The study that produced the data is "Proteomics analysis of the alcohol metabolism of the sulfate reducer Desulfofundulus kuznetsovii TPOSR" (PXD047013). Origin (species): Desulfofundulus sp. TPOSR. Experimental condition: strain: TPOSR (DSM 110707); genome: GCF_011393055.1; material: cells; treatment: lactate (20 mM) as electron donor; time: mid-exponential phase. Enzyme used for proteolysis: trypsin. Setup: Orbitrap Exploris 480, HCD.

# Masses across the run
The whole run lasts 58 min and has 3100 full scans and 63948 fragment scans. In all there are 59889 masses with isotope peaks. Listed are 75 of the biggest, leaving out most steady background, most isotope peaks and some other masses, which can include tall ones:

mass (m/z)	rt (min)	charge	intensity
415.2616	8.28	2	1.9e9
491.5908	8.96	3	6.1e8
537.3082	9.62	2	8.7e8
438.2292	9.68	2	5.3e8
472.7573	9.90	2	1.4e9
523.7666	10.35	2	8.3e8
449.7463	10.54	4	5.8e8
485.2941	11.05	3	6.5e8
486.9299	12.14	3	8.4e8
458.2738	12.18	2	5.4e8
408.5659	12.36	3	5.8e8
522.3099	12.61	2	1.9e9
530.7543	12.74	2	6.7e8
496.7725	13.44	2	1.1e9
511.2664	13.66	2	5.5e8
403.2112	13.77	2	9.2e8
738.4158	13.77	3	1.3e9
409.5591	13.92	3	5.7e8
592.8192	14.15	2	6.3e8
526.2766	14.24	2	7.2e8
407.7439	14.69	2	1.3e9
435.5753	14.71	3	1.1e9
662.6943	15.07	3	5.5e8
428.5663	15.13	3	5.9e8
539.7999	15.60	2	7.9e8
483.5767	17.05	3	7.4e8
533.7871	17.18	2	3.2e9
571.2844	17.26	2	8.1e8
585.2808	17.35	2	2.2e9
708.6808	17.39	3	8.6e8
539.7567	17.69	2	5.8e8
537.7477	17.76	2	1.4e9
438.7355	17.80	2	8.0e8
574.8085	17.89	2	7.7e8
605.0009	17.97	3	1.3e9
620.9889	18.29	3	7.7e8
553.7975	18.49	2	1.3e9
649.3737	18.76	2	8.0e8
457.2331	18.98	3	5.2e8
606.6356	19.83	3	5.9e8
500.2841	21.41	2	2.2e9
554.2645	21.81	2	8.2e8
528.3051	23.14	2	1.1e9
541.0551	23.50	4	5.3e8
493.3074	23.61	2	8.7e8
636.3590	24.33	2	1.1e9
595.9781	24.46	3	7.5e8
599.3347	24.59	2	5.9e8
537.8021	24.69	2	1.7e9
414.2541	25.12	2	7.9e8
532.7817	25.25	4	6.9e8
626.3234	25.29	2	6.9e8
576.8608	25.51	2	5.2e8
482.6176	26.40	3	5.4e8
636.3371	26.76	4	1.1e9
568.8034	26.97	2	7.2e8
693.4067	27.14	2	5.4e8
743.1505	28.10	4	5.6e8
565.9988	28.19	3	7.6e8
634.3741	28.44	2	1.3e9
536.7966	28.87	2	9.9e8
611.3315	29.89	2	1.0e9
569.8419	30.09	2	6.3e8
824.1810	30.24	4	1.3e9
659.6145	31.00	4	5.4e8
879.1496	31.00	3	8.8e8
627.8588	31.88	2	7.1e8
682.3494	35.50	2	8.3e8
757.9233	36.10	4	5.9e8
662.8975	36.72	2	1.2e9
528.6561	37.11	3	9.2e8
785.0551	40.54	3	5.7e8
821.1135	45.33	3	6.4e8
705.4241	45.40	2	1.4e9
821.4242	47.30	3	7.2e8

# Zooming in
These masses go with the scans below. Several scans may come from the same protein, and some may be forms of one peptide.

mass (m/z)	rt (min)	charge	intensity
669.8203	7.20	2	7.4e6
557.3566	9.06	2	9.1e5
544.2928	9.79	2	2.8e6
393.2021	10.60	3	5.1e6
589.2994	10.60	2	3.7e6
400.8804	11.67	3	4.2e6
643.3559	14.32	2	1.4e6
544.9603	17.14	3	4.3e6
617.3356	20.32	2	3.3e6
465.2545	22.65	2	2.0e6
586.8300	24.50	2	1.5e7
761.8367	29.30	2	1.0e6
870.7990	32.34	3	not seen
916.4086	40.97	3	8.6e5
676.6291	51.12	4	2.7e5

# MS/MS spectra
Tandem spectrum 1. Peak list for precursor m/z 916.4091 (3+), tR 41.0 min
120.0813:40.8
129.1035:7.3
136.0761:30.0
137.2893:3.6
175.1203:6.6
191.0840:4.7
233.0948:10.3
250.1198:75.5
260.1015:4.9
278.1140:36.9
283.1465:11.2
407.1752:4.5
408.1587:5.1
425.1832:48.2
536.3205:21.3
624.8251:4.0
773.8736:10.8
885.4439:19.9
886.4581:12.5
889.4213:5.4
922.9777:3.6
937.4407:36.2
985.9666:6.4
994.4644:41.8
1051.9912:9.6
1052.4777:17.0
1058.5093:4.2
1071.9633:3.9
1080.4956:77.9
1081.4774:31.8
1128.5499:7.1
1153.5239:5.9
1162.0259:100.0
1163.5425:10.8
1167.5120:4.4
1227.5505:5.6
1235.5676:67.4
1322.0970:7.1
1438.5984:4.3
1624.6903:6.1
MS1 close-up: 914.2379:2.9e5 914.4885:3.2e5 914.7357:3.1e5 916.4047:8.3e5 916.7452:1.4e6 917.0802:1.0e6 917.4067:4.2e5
Matches:
1. NYFYGDNPTEFRDAGDSFDIFTR | very strong, 99%
Source protein: Hydrophobic/amphiphilic exporter-1, HAE1 family (SAMN02745219_00720, A0A1M6CQV4, Desulfofundulus thermosubterraneus)
Annotation: 1162.0259 is y20^2, 1080.4956 is y19^2, 250.1198 is a2, 1235.5676 is y21^2, 425.1832 is b3, 994.4644 is y17^2, 120.0813 is imm. F, 278.1140 is b2, 937.4407 is y16^2, 136.0761 is imm. Y, 536.3205 is y4, 885.4439 is y7, 773.8736 is y13^2, 1051.9912 is y18^2, 1128.5499 is y10, 175.1203 is y1, 985.9666 is y17-17^2, 1153.5239 is y20-17^2, 1227.5505 is b21-18^2, 408.1587 is b3-17, 260.1015 is b2-18, 407.1752 is b3-18, 1071.9633 is y19-17^2

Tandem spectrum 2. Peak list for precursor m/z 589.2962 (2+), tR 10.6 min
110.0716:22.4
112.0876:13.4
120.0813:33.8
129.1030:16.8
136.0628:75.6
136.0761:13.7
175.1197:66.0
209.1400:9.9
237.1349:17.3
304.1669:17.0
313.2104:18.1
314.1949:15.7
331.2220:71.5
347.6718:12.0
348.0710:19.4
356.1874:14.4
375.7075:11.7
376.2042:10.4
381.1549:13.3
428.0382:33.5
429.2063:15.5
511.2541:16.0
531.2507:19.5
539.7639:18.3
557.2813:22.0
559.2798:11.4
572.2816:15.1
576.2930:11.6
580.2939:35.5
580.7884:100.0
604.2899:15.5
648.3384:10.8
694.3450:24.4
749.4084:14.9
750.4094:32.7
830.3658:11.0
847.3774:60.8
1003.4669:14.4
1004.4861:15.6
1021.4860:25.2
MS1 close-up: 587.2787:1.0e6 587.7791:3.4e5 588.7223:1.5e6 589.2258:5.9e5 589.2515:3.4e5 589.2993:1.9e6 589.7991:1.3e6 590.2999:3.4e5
Matches:
1. VGFYHQDRR | strong, 90%
Source protein: PPC domain-containing protein (SAMN02745219_02516, A0A1M6J5Q3, Desulfofundulus thermosubterraneus)
Annotation: 580.7884 is parent-17^2, 331.2220 is y2, 175.1197 is y1, 847.3774 is b7, 580.2939 is parent-18^2, 120.0813 is imm. F, 694.3450 is y5-17, 110.0716 is imm. H, 557.2813 is y4-17, 531.2507 is y8-17^2, 539.7639 is y8^2, 313.2104 is y2-18, 304.1669 is b3, 129.1030 is a2, 511.2541 is y7^2, 314.1949 is y2-17, 429.2063 is y6-17^2, 604.2899 is b5, 356.1874 is y5^2, 136.0761 is imm. Y, 112.0876 is imm. R-17, 381.1549 is int HQD, 347.6718 is y5-17^2, 576.2930 is a5

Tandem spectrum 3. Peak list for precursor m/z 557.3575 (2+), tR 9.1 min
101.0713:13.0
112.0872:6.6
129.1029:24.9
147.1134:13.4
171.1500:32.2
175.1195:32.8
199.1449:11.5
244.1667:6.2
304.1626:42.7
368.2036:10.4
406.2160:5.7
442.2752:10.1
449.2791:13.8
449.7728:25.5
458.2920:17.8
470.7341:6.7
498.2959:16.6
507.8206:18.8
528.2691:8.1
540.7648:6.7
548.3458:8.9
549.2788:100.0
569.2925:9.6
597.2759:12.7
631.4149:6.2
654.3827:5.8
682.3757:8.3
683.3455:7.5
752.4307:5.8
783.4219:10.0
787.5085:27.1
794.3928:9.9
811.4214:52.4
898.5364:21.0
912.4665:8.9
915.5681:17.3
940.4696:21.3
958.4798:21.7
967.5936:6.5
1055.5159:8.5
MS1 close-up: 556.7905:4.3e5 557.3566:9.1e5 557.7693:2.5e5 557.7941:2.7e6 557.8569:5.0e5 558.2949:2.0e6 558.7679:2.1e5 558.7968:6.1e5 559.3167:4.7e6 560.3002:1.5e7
Matches:
1. VVQGVKDKLK | very strong, 99%
Source protein: Hydrophobic/amphiphilic exporter-1, HAE1 family (SAMN02745219_00720, A0A1M6CQV4, Desulfofundulus thermosubterraneus)
Annotation: 171.1500 is a2, 787.5085 is y7, 449.7728 is y8-17^2, 129.1029 is y1-18, 898.5364 is y8-17, 507.8206 is y9^2, 458.2920 is y8^2, 915.5681 is y8, 449.2791 is y8-18^2, 147.1134 is y1, 101.0713 is imm. Q, 199.1449 is b2, 548.3458 is parent-18^2, 967.5936 is b9, 631.4149 is y5
Probable co-eluting peptide: RFQHIEER (2+, m/z 557.79): 175.1195 is y1, 304.1626 is y2, 569.2925 is b4, 683.3455 is y5, 811.4214 is b6, 940.4696 is b7, 958.4798 is y7

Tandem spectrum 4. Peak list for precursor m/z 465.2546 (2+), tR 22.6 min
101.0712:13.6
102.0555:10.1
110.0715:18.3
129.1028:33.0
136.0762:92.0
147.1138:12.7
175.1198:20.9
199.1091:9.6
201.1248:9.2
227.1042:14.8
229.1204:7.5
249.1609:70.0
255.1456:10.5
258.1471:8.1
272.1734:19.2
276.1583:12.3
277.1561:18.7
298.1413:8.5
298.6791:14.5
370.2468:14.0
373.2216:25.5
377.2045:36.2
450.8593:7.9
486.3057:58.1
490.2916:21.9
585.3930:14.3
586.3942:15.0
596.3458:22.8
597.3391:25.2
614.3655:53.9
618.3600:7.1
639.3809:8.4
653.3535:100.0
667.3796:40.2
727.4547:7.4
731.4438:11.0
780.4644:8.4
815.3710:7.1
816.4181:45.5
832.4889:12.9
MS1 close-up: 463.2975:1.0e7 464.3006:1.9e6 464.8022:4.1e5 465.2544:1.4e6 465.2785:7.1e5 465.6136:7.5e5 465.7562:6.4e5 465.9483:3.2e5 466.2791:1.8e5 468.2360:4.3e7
Matches:
1. LYYLTEK | very strong, 99%
Source protein: Hydrophobic/amphiphilic exporter-1, HAE1 family (SAMN02745219_00720, A0A1M6CQV4, Desulfofundulus thermosubterraneus)
Annotation: 653.3535 is y5, 136.0762 is imm. Y, 249.1609 is a2, 816.4181 is y6, 377.2045 is y3, 129.1028 is y1-18, 490.2916 is y4, 277.1561 is b2, 147.1138 is y1, 276.1583 is y2, 102.0555 is imm. E, 258.1471 is y2-18
Probable co-eluting peptide: GKALPEALQITPR (3+, m/z 465.28): 175.1198 is y1, 272.1734 is y2, 370.2468 is b4, 373.2216 is y3, 486.3057 is y4, 596.3458 is b6, 614.3655 is y5, 667.3796 is b7, 727.4547 is y6, 780.4644 is b8

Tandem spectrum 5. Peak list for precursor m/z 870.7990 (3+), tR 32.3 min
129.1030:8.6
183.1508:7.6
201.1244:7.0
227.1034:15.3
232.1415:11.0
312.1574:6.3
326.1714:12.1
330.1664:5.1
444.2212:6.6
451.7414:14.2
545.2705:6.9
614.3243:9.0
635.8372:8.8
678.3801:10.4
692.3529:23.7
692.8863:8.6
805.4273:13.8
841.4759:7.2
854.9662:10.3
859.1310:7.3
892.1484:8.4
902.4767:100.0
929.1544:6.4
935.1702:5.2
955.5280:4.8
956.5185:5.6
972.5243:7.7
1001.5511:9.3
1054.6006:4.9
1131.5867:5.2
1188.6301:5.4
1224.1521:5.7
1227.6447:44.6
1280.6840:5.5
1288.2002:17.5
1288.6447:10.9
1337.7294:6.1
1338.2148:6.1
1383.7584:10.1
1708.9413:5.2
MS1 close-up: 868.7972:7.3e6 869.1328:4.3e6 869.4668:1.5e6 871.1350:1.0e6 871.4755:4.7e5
Matches: no reliable match

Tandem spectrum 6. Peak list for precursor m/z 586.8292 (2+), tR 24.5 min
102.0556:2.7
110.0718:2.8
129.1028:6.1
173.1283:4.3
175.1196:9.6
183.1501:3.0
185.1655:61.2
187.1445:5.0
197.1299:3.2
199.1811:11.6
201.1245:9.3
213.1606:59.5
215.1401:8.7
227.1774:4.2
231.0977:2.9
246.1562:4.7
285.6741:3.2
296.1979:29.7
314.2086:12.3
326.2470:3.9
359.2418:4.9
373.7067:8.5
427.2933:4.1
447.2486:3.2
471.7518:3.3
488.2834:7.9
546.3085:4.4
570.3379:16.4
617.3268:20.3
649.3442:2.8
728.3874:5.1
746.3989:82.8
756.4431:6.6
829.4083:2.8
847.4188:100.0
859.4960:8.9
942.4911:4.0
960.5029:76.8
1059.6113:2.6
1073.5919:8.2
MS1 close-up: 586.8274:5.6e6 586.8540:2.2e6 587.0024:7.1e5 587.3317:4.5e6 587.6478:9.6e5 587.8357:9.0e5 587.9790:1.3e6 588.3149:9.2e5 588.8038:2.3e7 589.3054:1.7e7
Matches:
1. VLITEEEIAR | strong, 90%
Source protein: Hypoxanthine phosphoribosyltransferase (SAMN02745219_02441, A0A1M6IW22, Desulfofundulus thermosubterraneus)
Annotation: 847.4188 is y7, 960.5029 is y8, 185.1655 is a2, 213.1606 is b2, 617.3268 is y5, 199.1811 is int LI-28, 175.1196 is y1, 215.1401 is int IT, 1073.5919 is y9, 488.2834 is y4, 187.1445 is int IT-28, 359.2418 is y3, 246.1562 is y2, 227.1774 is int LI, 427.2933 is b4, 942.4911 is y8-18, 326.2470 is b3, 471.7518 is y8-18^2, 197.1299 is int IT-18, 231.0977 is int TE, 829.4083 is y7-18, 102.0556 is imm. E

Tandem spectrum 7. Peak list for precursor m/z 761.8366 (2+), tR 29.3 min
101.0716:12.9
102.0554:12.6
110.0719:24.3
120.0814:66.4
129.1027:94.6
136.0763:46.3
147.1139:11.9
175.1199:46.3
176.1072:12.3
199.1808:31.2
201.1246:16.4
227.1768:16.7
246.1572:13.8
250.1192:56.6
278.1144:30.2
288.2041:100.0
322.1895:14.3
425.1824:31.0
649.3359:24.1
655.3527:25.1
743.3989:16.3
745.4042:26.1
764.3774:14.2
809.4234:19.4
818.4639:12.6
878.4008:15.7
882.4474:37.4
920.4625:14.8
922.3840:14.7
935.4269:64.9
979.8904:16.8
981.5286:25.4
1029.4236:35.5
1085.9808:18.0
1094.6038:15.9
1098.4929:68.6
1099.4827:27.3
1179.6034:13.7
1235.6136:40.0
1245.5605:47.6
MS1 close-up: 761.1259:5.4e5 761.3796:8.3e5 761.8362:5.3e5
Against scan 1, this peptide measures about 1224.55 Da lighter. Recurring here: that scan's b2, b3 and y1.
Matches:
1. NYFYGDNPTEFR | very strong, 99%
Source protein: Hydrophobic/amphiphilic exporter-1, HAE1 family (SAMN02745219_00720, A0A1M6CQV4, Desulfofundulus thermosubterraneus)
Annotation: 1098.4929 is y9, 120.0814 is imm. F, 935.4269 is y8, 250.1192 is a2, 1245.5605 is y10, 136.0763 is imm. Y, 175.1199 is y1, 425.1824 is b3, 278.1144 is b2, 649.3359 is y5, 878.4008 is y7, 322.1895 is y2, 102.0554 is imm. E

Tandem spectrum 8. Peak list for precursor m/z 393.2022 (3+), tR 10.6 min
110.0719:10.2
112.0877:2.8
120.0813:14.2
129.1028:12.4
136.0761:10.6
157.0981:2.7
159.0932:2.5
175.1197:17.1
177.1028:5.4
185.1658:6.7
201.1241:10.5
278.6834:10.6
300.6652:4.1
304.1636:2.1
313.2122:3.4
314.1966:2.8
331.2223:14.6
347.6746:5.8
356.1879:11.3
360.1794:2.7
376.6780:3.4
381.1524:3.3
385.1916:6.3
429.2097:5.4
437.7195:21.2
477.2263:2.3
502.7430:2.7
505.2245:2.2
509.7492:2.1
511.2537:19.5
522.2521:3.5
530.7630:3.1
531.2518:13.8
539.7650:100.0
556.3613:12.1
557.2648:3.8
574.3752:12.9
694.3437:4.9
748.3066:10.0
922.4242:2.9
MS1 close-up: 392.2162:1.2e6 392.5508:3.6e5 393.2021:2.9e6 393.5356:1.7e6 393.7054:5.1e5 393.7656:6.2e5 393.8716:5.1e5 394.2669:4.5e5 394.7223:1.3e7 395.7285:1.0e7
The same neutral mass as scan 2, at another charge and at about the same time. The peaks in common include that scan's b3, y1, y2, y5^2, y7^2 and y8^2.
Matches:
1. VGFYHQDRR | very strong, 99%
Source protein: PPC domain-containing protein (SAMN02745219_02516, A0A1M6J5Q3, Desulfofundulus thermosubterraneus)
Annotation: 539.7650 is y8^2, 437.7195 is y6^2, 511.2537 is y7^2, 175.1197 is y1, 331.2223 is y2, 120.0813 is imm. F, 531.2518 is y8-17^2, 129.1028 is a2, 356.1879 is y5^2, 136.0761 is imm. Y, 110.0719 is imm. H, 347.6746 is y5-17^2, 429.2097 is y6-17^2, 694.3437 is y5-17, 313.2122 is y2-18, 381.1524 is int HQD, 530.7630 is y8-18^2, 314.1966 is y2-17, 112.0877 is imm. R-17, 502.7430 is y7-17^2, 157.0981 is b2, 360.1794 is y8^3, 505.2245 is int GFYH, 304.1636 is b3

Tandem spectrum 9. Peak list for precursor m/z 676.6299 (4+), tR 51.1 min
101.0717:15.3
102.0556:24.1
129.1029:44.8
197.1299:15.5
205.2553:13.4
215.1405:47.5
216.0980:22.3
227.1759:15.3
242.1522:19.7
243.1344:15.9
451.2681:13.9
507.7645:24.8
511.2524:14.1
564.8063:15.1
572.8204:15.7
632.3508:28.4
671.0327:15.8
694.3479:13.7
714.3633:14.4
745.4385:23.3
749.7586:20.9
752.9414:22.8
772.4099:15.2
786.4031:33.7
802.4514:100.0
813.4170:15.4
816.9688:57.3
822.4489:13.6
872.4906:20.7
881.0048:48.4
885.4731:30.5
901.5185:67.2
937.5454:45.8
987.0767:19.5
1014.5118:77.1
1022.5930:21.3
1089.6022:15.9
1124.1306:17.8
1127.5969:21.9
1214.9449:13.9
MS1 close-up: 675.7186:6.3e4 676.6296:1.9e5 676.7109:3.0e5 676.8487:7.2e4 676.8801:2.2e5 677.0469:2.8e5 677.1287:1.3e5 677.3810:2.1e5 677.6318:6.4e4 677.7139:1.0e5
Matches:
1. ELSQAMAVLQGALQAKEKEFASILK | strong, 90%
Source protein: Aspartate ammonia-lyase (SAMN02745219_01262, A0A1M6ENG9, Desulfofundulus thermosubterraneus)
Annotation: 816.9688 is y15^2, 881.0048 is y16^2, 215.1405 is a2, 937.5454 is y17^2, 129.1029 is y1-18, 102.0556 is a1, 752.9414 is y13^2, 1022.5930 is y19^2, 872.4906 is y16-17^2, 242.1522 is int GAL, 987.0767 is y18^2, 243.1344 is b2, 101.0717 is imm. Q, 511.2524 is b5-18

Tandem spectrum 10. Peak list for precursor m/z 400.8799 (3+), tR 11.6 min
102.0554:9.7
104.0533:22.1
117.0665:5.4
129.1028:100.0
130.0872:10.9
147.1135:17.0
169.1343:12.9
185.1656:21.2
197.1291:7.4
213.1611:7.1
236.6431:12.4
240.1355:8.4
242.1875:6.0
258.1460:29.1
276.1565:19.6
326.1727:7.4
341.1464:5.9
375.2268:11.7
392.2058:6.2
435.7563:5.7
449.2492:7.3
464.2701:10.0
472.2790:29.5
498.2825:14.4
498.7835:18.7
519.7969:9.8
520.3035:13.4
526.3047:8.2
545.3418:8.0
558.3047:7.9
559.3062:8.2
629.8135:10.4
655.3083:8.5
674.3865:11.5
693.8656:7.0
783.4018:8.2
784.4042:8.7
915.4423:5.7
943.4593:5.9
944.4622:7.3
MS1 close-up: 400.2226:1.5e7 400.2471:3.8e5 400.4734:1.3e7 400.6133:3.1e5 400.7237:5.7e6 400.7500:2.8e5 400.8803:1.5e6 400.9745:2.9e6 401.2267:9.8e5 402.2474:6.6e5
Matches:
1. SGEGPVEVER[Methyl]K | very weak, 20%
2. SGEGPVEVE[Methyl]RK | very weak, 20%
Too few site-determining ions to place the modification firmly.
Source protein: Hydrophobic/amphiphilic exporter-1, HAE1 family (SAMN02745219_00720, A0A1M6CQV4, Desulfofundulus thermosubterraneus), if the peptide is right
Annotation, assuming the first: 129.1028 is y1-18, 147.1135 is y1, 674.3865 is y5, 130.0872 is y1-17, 464.2701 is y8^2, 102.0554 is imm. E, 545.3418 is y4, 435.7563 is y7^2, 117.0665 is a2

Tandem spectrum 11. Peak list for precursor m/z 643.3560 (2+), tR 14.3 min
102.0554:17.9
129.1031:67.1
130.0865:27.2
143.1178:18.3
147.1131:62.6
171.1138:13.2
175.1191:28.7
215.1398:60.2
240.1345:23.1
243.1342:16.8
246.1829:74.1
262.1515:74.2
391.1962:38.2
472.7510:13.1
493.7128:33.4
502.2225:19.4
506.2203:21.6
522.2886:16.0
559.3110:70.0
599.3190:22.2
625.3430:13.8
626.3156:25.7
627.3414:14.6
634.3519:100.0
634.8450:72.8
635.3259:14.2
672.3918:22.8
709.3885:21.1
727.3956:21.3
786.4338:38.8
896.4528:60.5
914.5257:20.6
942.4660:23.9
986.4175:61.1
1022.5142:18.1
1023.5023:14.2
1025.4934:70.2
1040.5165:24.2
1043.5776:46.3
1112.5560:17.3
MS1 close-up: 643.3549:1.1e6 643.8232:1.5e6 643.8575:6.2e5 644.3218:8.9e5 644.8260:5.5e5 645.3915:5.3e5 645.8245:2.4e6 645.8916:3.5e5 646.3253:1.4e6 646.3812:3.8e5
Matches:
1. EIEKNLPTDVK | very strong, 99%
Source protein: Hydrophobic/amphiphilic exporter-1, HAE1 family (SAMN02745219_00720, A0A1M6CQV4, Desulfofundulus thermosubterraneus)
Annotation: 634.3519 is parent-18^2, 246.1829 is y2, 634.8450 is parent-17^2, 559.3110 is y5, 129.1031 is y1-18, 147.1131 is y1, 215.1398 is a2, 1043.5776 is y9, 786.4338 is y7, 130.0865 is y1-17, 1040.5165 is b9, 672.3918 is y6, 727.3956 is b6, 709.3885 is b6-18, 914.5257 is y8, 1022.5142 is b9-18, 102.0554 is a1, 243.1342 is b2, 522.2886 is y9^2, 1023.5023 is b9-17

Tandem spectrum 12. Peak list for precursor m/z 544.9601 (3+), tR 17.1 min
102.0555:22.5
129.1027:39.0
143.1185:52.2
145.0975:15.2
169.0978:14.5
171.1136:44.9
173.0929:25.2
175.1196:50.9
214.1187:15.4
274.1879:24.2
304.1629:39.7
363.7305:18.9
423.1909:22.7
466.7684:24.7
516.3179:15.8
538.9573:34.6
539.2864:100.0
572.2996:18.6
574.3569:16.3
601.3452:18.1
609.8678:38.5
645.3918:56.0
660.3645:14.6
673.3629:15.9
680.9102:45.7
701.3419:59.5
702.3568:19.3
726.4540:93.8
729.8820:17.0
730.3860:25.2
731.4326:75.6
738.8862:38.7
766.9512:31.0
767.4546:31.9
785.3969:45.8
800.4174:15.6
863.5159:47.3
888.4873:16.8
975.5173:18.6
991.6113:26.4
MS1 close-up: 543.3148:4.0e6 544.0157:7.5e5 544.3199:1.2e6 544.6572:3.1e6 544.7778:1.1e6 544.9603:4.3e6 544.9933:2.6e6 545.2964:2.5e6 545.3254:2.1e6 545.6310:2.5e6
Matches:
1. RNMGLEVNTSSLRR | strong, 90%
Source protein: Histidinol-phosphatase (SAMN02745219_00960, A0A1M6DLH7, Desulfofundulus thermosubterraneus)
Annotation: 539.2864 is parent-17^3, 701.3419 is b6, 175.1196 is y1, 738.8862 is y13^2, 538.9573 is parent-18^3, 730.3860 is b13^2+i, 466.7684 is y8^2, 102.0555 is imm. E, 572.2996 is b5, 601.3452 is y5-17, 729.8820 is b13^2, 800.4174 is b7
Probable co-eluting peptide: VATAAAGVKHPLLEVR (3+, m/z 544.66): 171.1136 is b2, 274.1879 is y2, 516.3179 is y4, 726.4540 is y6, 863.5159 is y7, 991.6113 is y8

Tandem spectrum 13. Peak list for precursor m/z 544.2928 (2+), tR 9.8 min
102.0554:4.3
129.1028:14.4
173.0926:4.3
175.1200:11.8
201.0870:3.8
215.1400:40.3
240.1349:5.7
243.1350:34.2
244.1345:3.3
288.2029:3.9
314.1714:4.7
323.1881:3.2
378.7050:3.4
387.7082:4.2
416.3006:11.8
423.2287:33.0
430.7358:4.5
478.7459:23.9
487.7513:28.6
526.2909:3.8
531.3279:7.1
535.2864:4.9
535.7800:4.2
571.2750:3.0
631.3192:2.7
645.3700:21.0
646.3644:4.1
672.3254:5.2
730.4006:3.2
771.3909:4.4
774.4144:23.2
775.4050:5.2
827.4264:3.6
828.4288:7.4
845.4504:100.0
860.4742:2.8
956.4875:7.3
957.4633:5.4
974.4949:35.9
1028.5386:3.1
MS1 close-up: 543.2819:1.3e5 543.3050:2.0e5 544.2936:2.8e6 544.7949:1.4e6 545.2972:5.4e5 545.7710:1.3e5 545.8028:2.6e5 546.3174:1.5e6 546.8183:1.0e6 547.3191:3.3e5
Matches:
1. IEAENDKLR | very strong, 99%
Source protein: PAS domain S-box-containing protein (SAMN02745219_02959, A0A1M6KRZ1, Desulfofundulus thermosubterraneus)
Annotation: 845.4504 is y7, 215.1400 is a2, 974.4949 is y8, 243.1350 is b2, 423.2287 is y7^2, 487.7513 is y8^2, 478.7459 is y8-18^2, 774.4144 is y6, 645.3700 is y5, 175.1200 is y1, 416.3006 is y3, 828.4288 is y7-17, 956.4875 is y8-18, 531.3279 is y4, 957.4633 is y8-17, 535.2864 is parent-18^2, 314.1714 is b3, 102.0554 is imm. E, 173.0926 is int EA-28, 387.7082 is y6^2, 535.7800 is parent-17^2, 288.2029 is y2, 201.0870 is int EA, 378.7050 is y6-18^2, 323.1881 is y5^2

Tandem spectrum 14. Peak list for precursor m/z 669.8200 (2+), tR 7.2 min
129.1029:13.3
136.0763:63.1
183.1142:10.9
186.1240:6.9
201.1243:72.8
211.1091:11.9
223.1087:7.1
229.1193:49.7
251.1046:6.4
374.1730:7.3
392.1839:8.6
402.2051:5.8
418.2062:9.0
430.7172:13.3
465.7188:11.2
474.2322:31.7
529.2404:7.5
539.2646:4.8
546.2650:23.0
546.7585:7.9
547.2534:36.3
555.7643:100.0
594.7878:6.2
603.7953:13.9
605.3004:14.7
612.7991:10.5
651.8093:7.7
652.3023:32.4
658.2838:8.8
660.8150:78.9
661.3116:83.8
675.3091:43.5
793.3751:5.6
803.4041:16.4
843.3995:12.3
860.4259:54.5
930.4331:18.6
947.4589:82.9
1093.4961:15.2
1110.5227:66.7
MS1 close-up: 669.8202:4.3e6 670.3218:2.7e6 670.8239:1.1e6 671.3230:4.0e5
Matches:
1. EVYSGKEQREN | very strong, 99%
Source protein: Hypoxanthine phosphoribosyltransferase (SAMN02745219_02441, A0A1M6IW22, Desulfofundulus thermosubterraneus)
Annotation: 555.7643 is y9^2, 661.3116 is parent-17^2, 947.4589 is y8, 660.8150 is parent-18^2, 201.1243 is a2, 1110.5227 is y9, 136.0763 is imm. Y, 860.4259 is y7, 229.1193 is b2, 675.3091 is y5, 547.2534 is y9-17^2, 474.2322 is y8^2, 546.2650 is y4, 930.4331 is y8-17, 803.4041 is y6, 1093.4961 is y9-17, 605.3004 is y10^2, 603.7953 is b10^2, 430.7172 is y7^2, 843.3995 is y7-17, 211.1091 is b2-18, 465.7188 is y8-17^2, 418.2062 is y3, 658.2838 is y5-17, 392.1839 is b3, 546.7585 is y9-18^2, 529.2404 is y4-17, 374.1730 is b3-18, 223.1087 is int YS-28, 186.1240 is int GK, 251.1046 is int YS, 594.7878 is b10-18^2, 402.2051 is y6^2, 793.3751 is b7

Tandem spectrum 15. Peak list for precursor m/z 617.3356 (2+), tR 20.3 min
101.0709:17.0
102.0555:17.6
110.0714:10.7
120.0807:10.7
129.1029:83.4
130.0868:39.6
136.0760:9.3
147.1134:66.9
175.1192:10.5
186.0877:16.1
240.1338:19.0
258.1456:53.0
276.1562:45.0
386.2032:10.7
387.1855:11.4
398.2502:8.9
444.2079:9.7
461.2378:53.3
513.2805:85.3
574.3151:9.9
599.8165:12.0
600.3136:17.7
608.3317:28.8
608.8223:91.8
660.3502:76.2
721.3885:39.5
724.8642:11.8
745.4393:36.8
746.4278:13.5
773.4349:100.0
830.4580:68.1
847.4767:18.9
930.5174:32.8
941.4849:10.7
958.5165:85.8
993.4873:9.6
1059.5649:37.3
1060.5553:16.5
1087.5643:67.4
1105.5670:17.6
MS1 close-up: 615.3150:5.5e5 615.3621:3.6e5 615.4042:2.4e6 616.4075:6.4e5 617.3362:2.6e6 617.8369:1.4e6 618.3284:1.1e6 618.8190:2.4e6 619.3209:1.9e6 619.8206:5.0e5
Matches:
1. RLQDFIGQEK | very strong, 99%
Source protein: Holliday junction branch migration complex subunit RuvB (ruvB, A0A1M6H730, Desulfofundulus thermosubterraneus)
Annotation: 773.4349 is b6, 608.8223 is parent-17^2, 958.5165 is b8, 513.2805 is b4, 129.1029 is y1-18, 660.3502 is b5, 830.4580 is b7, 1087.5643 is b9, 147.1134 is y1, 461.2378 is y4, 258.1456 is y2-18, 276.1562 is y2, 130.0868 is y1-17, 721.3885 is y6, 1059.5649 is a9, 745.4393 is a6, 930.5174 is a8, 608.3317 is parent-18^2, 102.0555 is imm. E, 101.0709 is imm. Q, 186.0877 is int GQ, 387.1855 is y3-17, 941.4849 is b8-17, 386.2032 is y3-18, 120.0807 is imm. F, 444.2079 is y4-17, 398.2502 is b3

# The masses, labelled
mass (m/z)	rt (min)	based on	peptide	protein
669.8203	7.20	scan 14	EVYSGKEQREN	Hypoxanthine phosphoribosyltransferase (A0A1M6IW22)
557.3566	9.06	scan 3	VVQGVKDKLK	Hydrophobic/amphiphilic exporter-1, HAE1 family (A0A1M6CQV4)
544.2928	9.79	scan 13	IEAENDKLR	PAS domain S-box-containing protein (A0A1M6KRZ1)
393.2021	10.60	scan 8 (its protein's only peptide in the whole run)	VGFYHQDRR	PPC domain-containing protein (A0A1M6J5Q3) (rests on one peptide)
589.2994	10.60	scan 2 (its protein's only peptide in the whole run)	VGFYHQDRR	PPC domain-containing protein (A0A1M6J5Q3) (rests on one peptide)
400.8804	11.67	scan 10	SGEGPVEVER[Methyl]K (only a guess)	Hydrophobic/amphiphilic exporter-1, HAE1 family (A0A1M6CQV4), if the peptide is right
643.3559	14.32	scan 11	EIEKNLPTDVK	Hydrophobic/amphiphilic exporter-1, HAE1 family (A0A1M6CQV4)
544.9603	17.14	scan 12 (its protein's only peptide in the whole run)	RNMGLEVNTSSLRR	Histidinol-phosphatase (A0A1M6DLH7) (rests on one peptide)
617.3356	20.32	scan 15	RLQDFIGQEK	ruvB
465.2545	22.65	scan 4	LYYLTEK	Hydrophobic/amphiphilic exporter-1, HAE1 family (A0A1M6CQV4)
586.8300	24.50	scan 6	VLITEEEIAR	Hypoxanthine phosphoribosyltransferase (A0A1M6IW22)
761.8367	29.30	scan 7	NYFYGDNPTEFR	Hydrophobic/amphiphilic exporter-1, HAE1 family (A0A1M6CQV4)
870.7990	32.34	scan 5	unknown	-
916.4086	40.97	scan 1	NYFYGDNPTEFRDAGDSFDIFTR	Hydrophobic/amphiphilic exporter-1, HAE1 family (A0A1M6CQV4)
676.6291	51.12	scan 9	ELSQAMAVLQGALQAKEKEFASILK	Aspartate ammonia-lyase (A0A1M6ENG9)

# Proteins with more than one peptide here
- Scans 1, 3, 4, 7 and 11: 5 peptides of Hydrophobic/amphiphilic exporter-1, HAE1 family (SAMN02745219_00720, A0A1M6CQV4, Desulfofundulus thermosubterraneus). These scans cover residues 156-162, 298-318 and 754-776 of its 1050 residues. Scan 10 may belong here too.
- Scans 6 and 14: 2 peptides of Hypoxanthine phosphoribosyltransferase (SAMN02745219_02441, A0A1M6IW22, Desulfofundulus thermosubterraneus). These scans cover residues 8-17 and 175-185 of its 185 residues.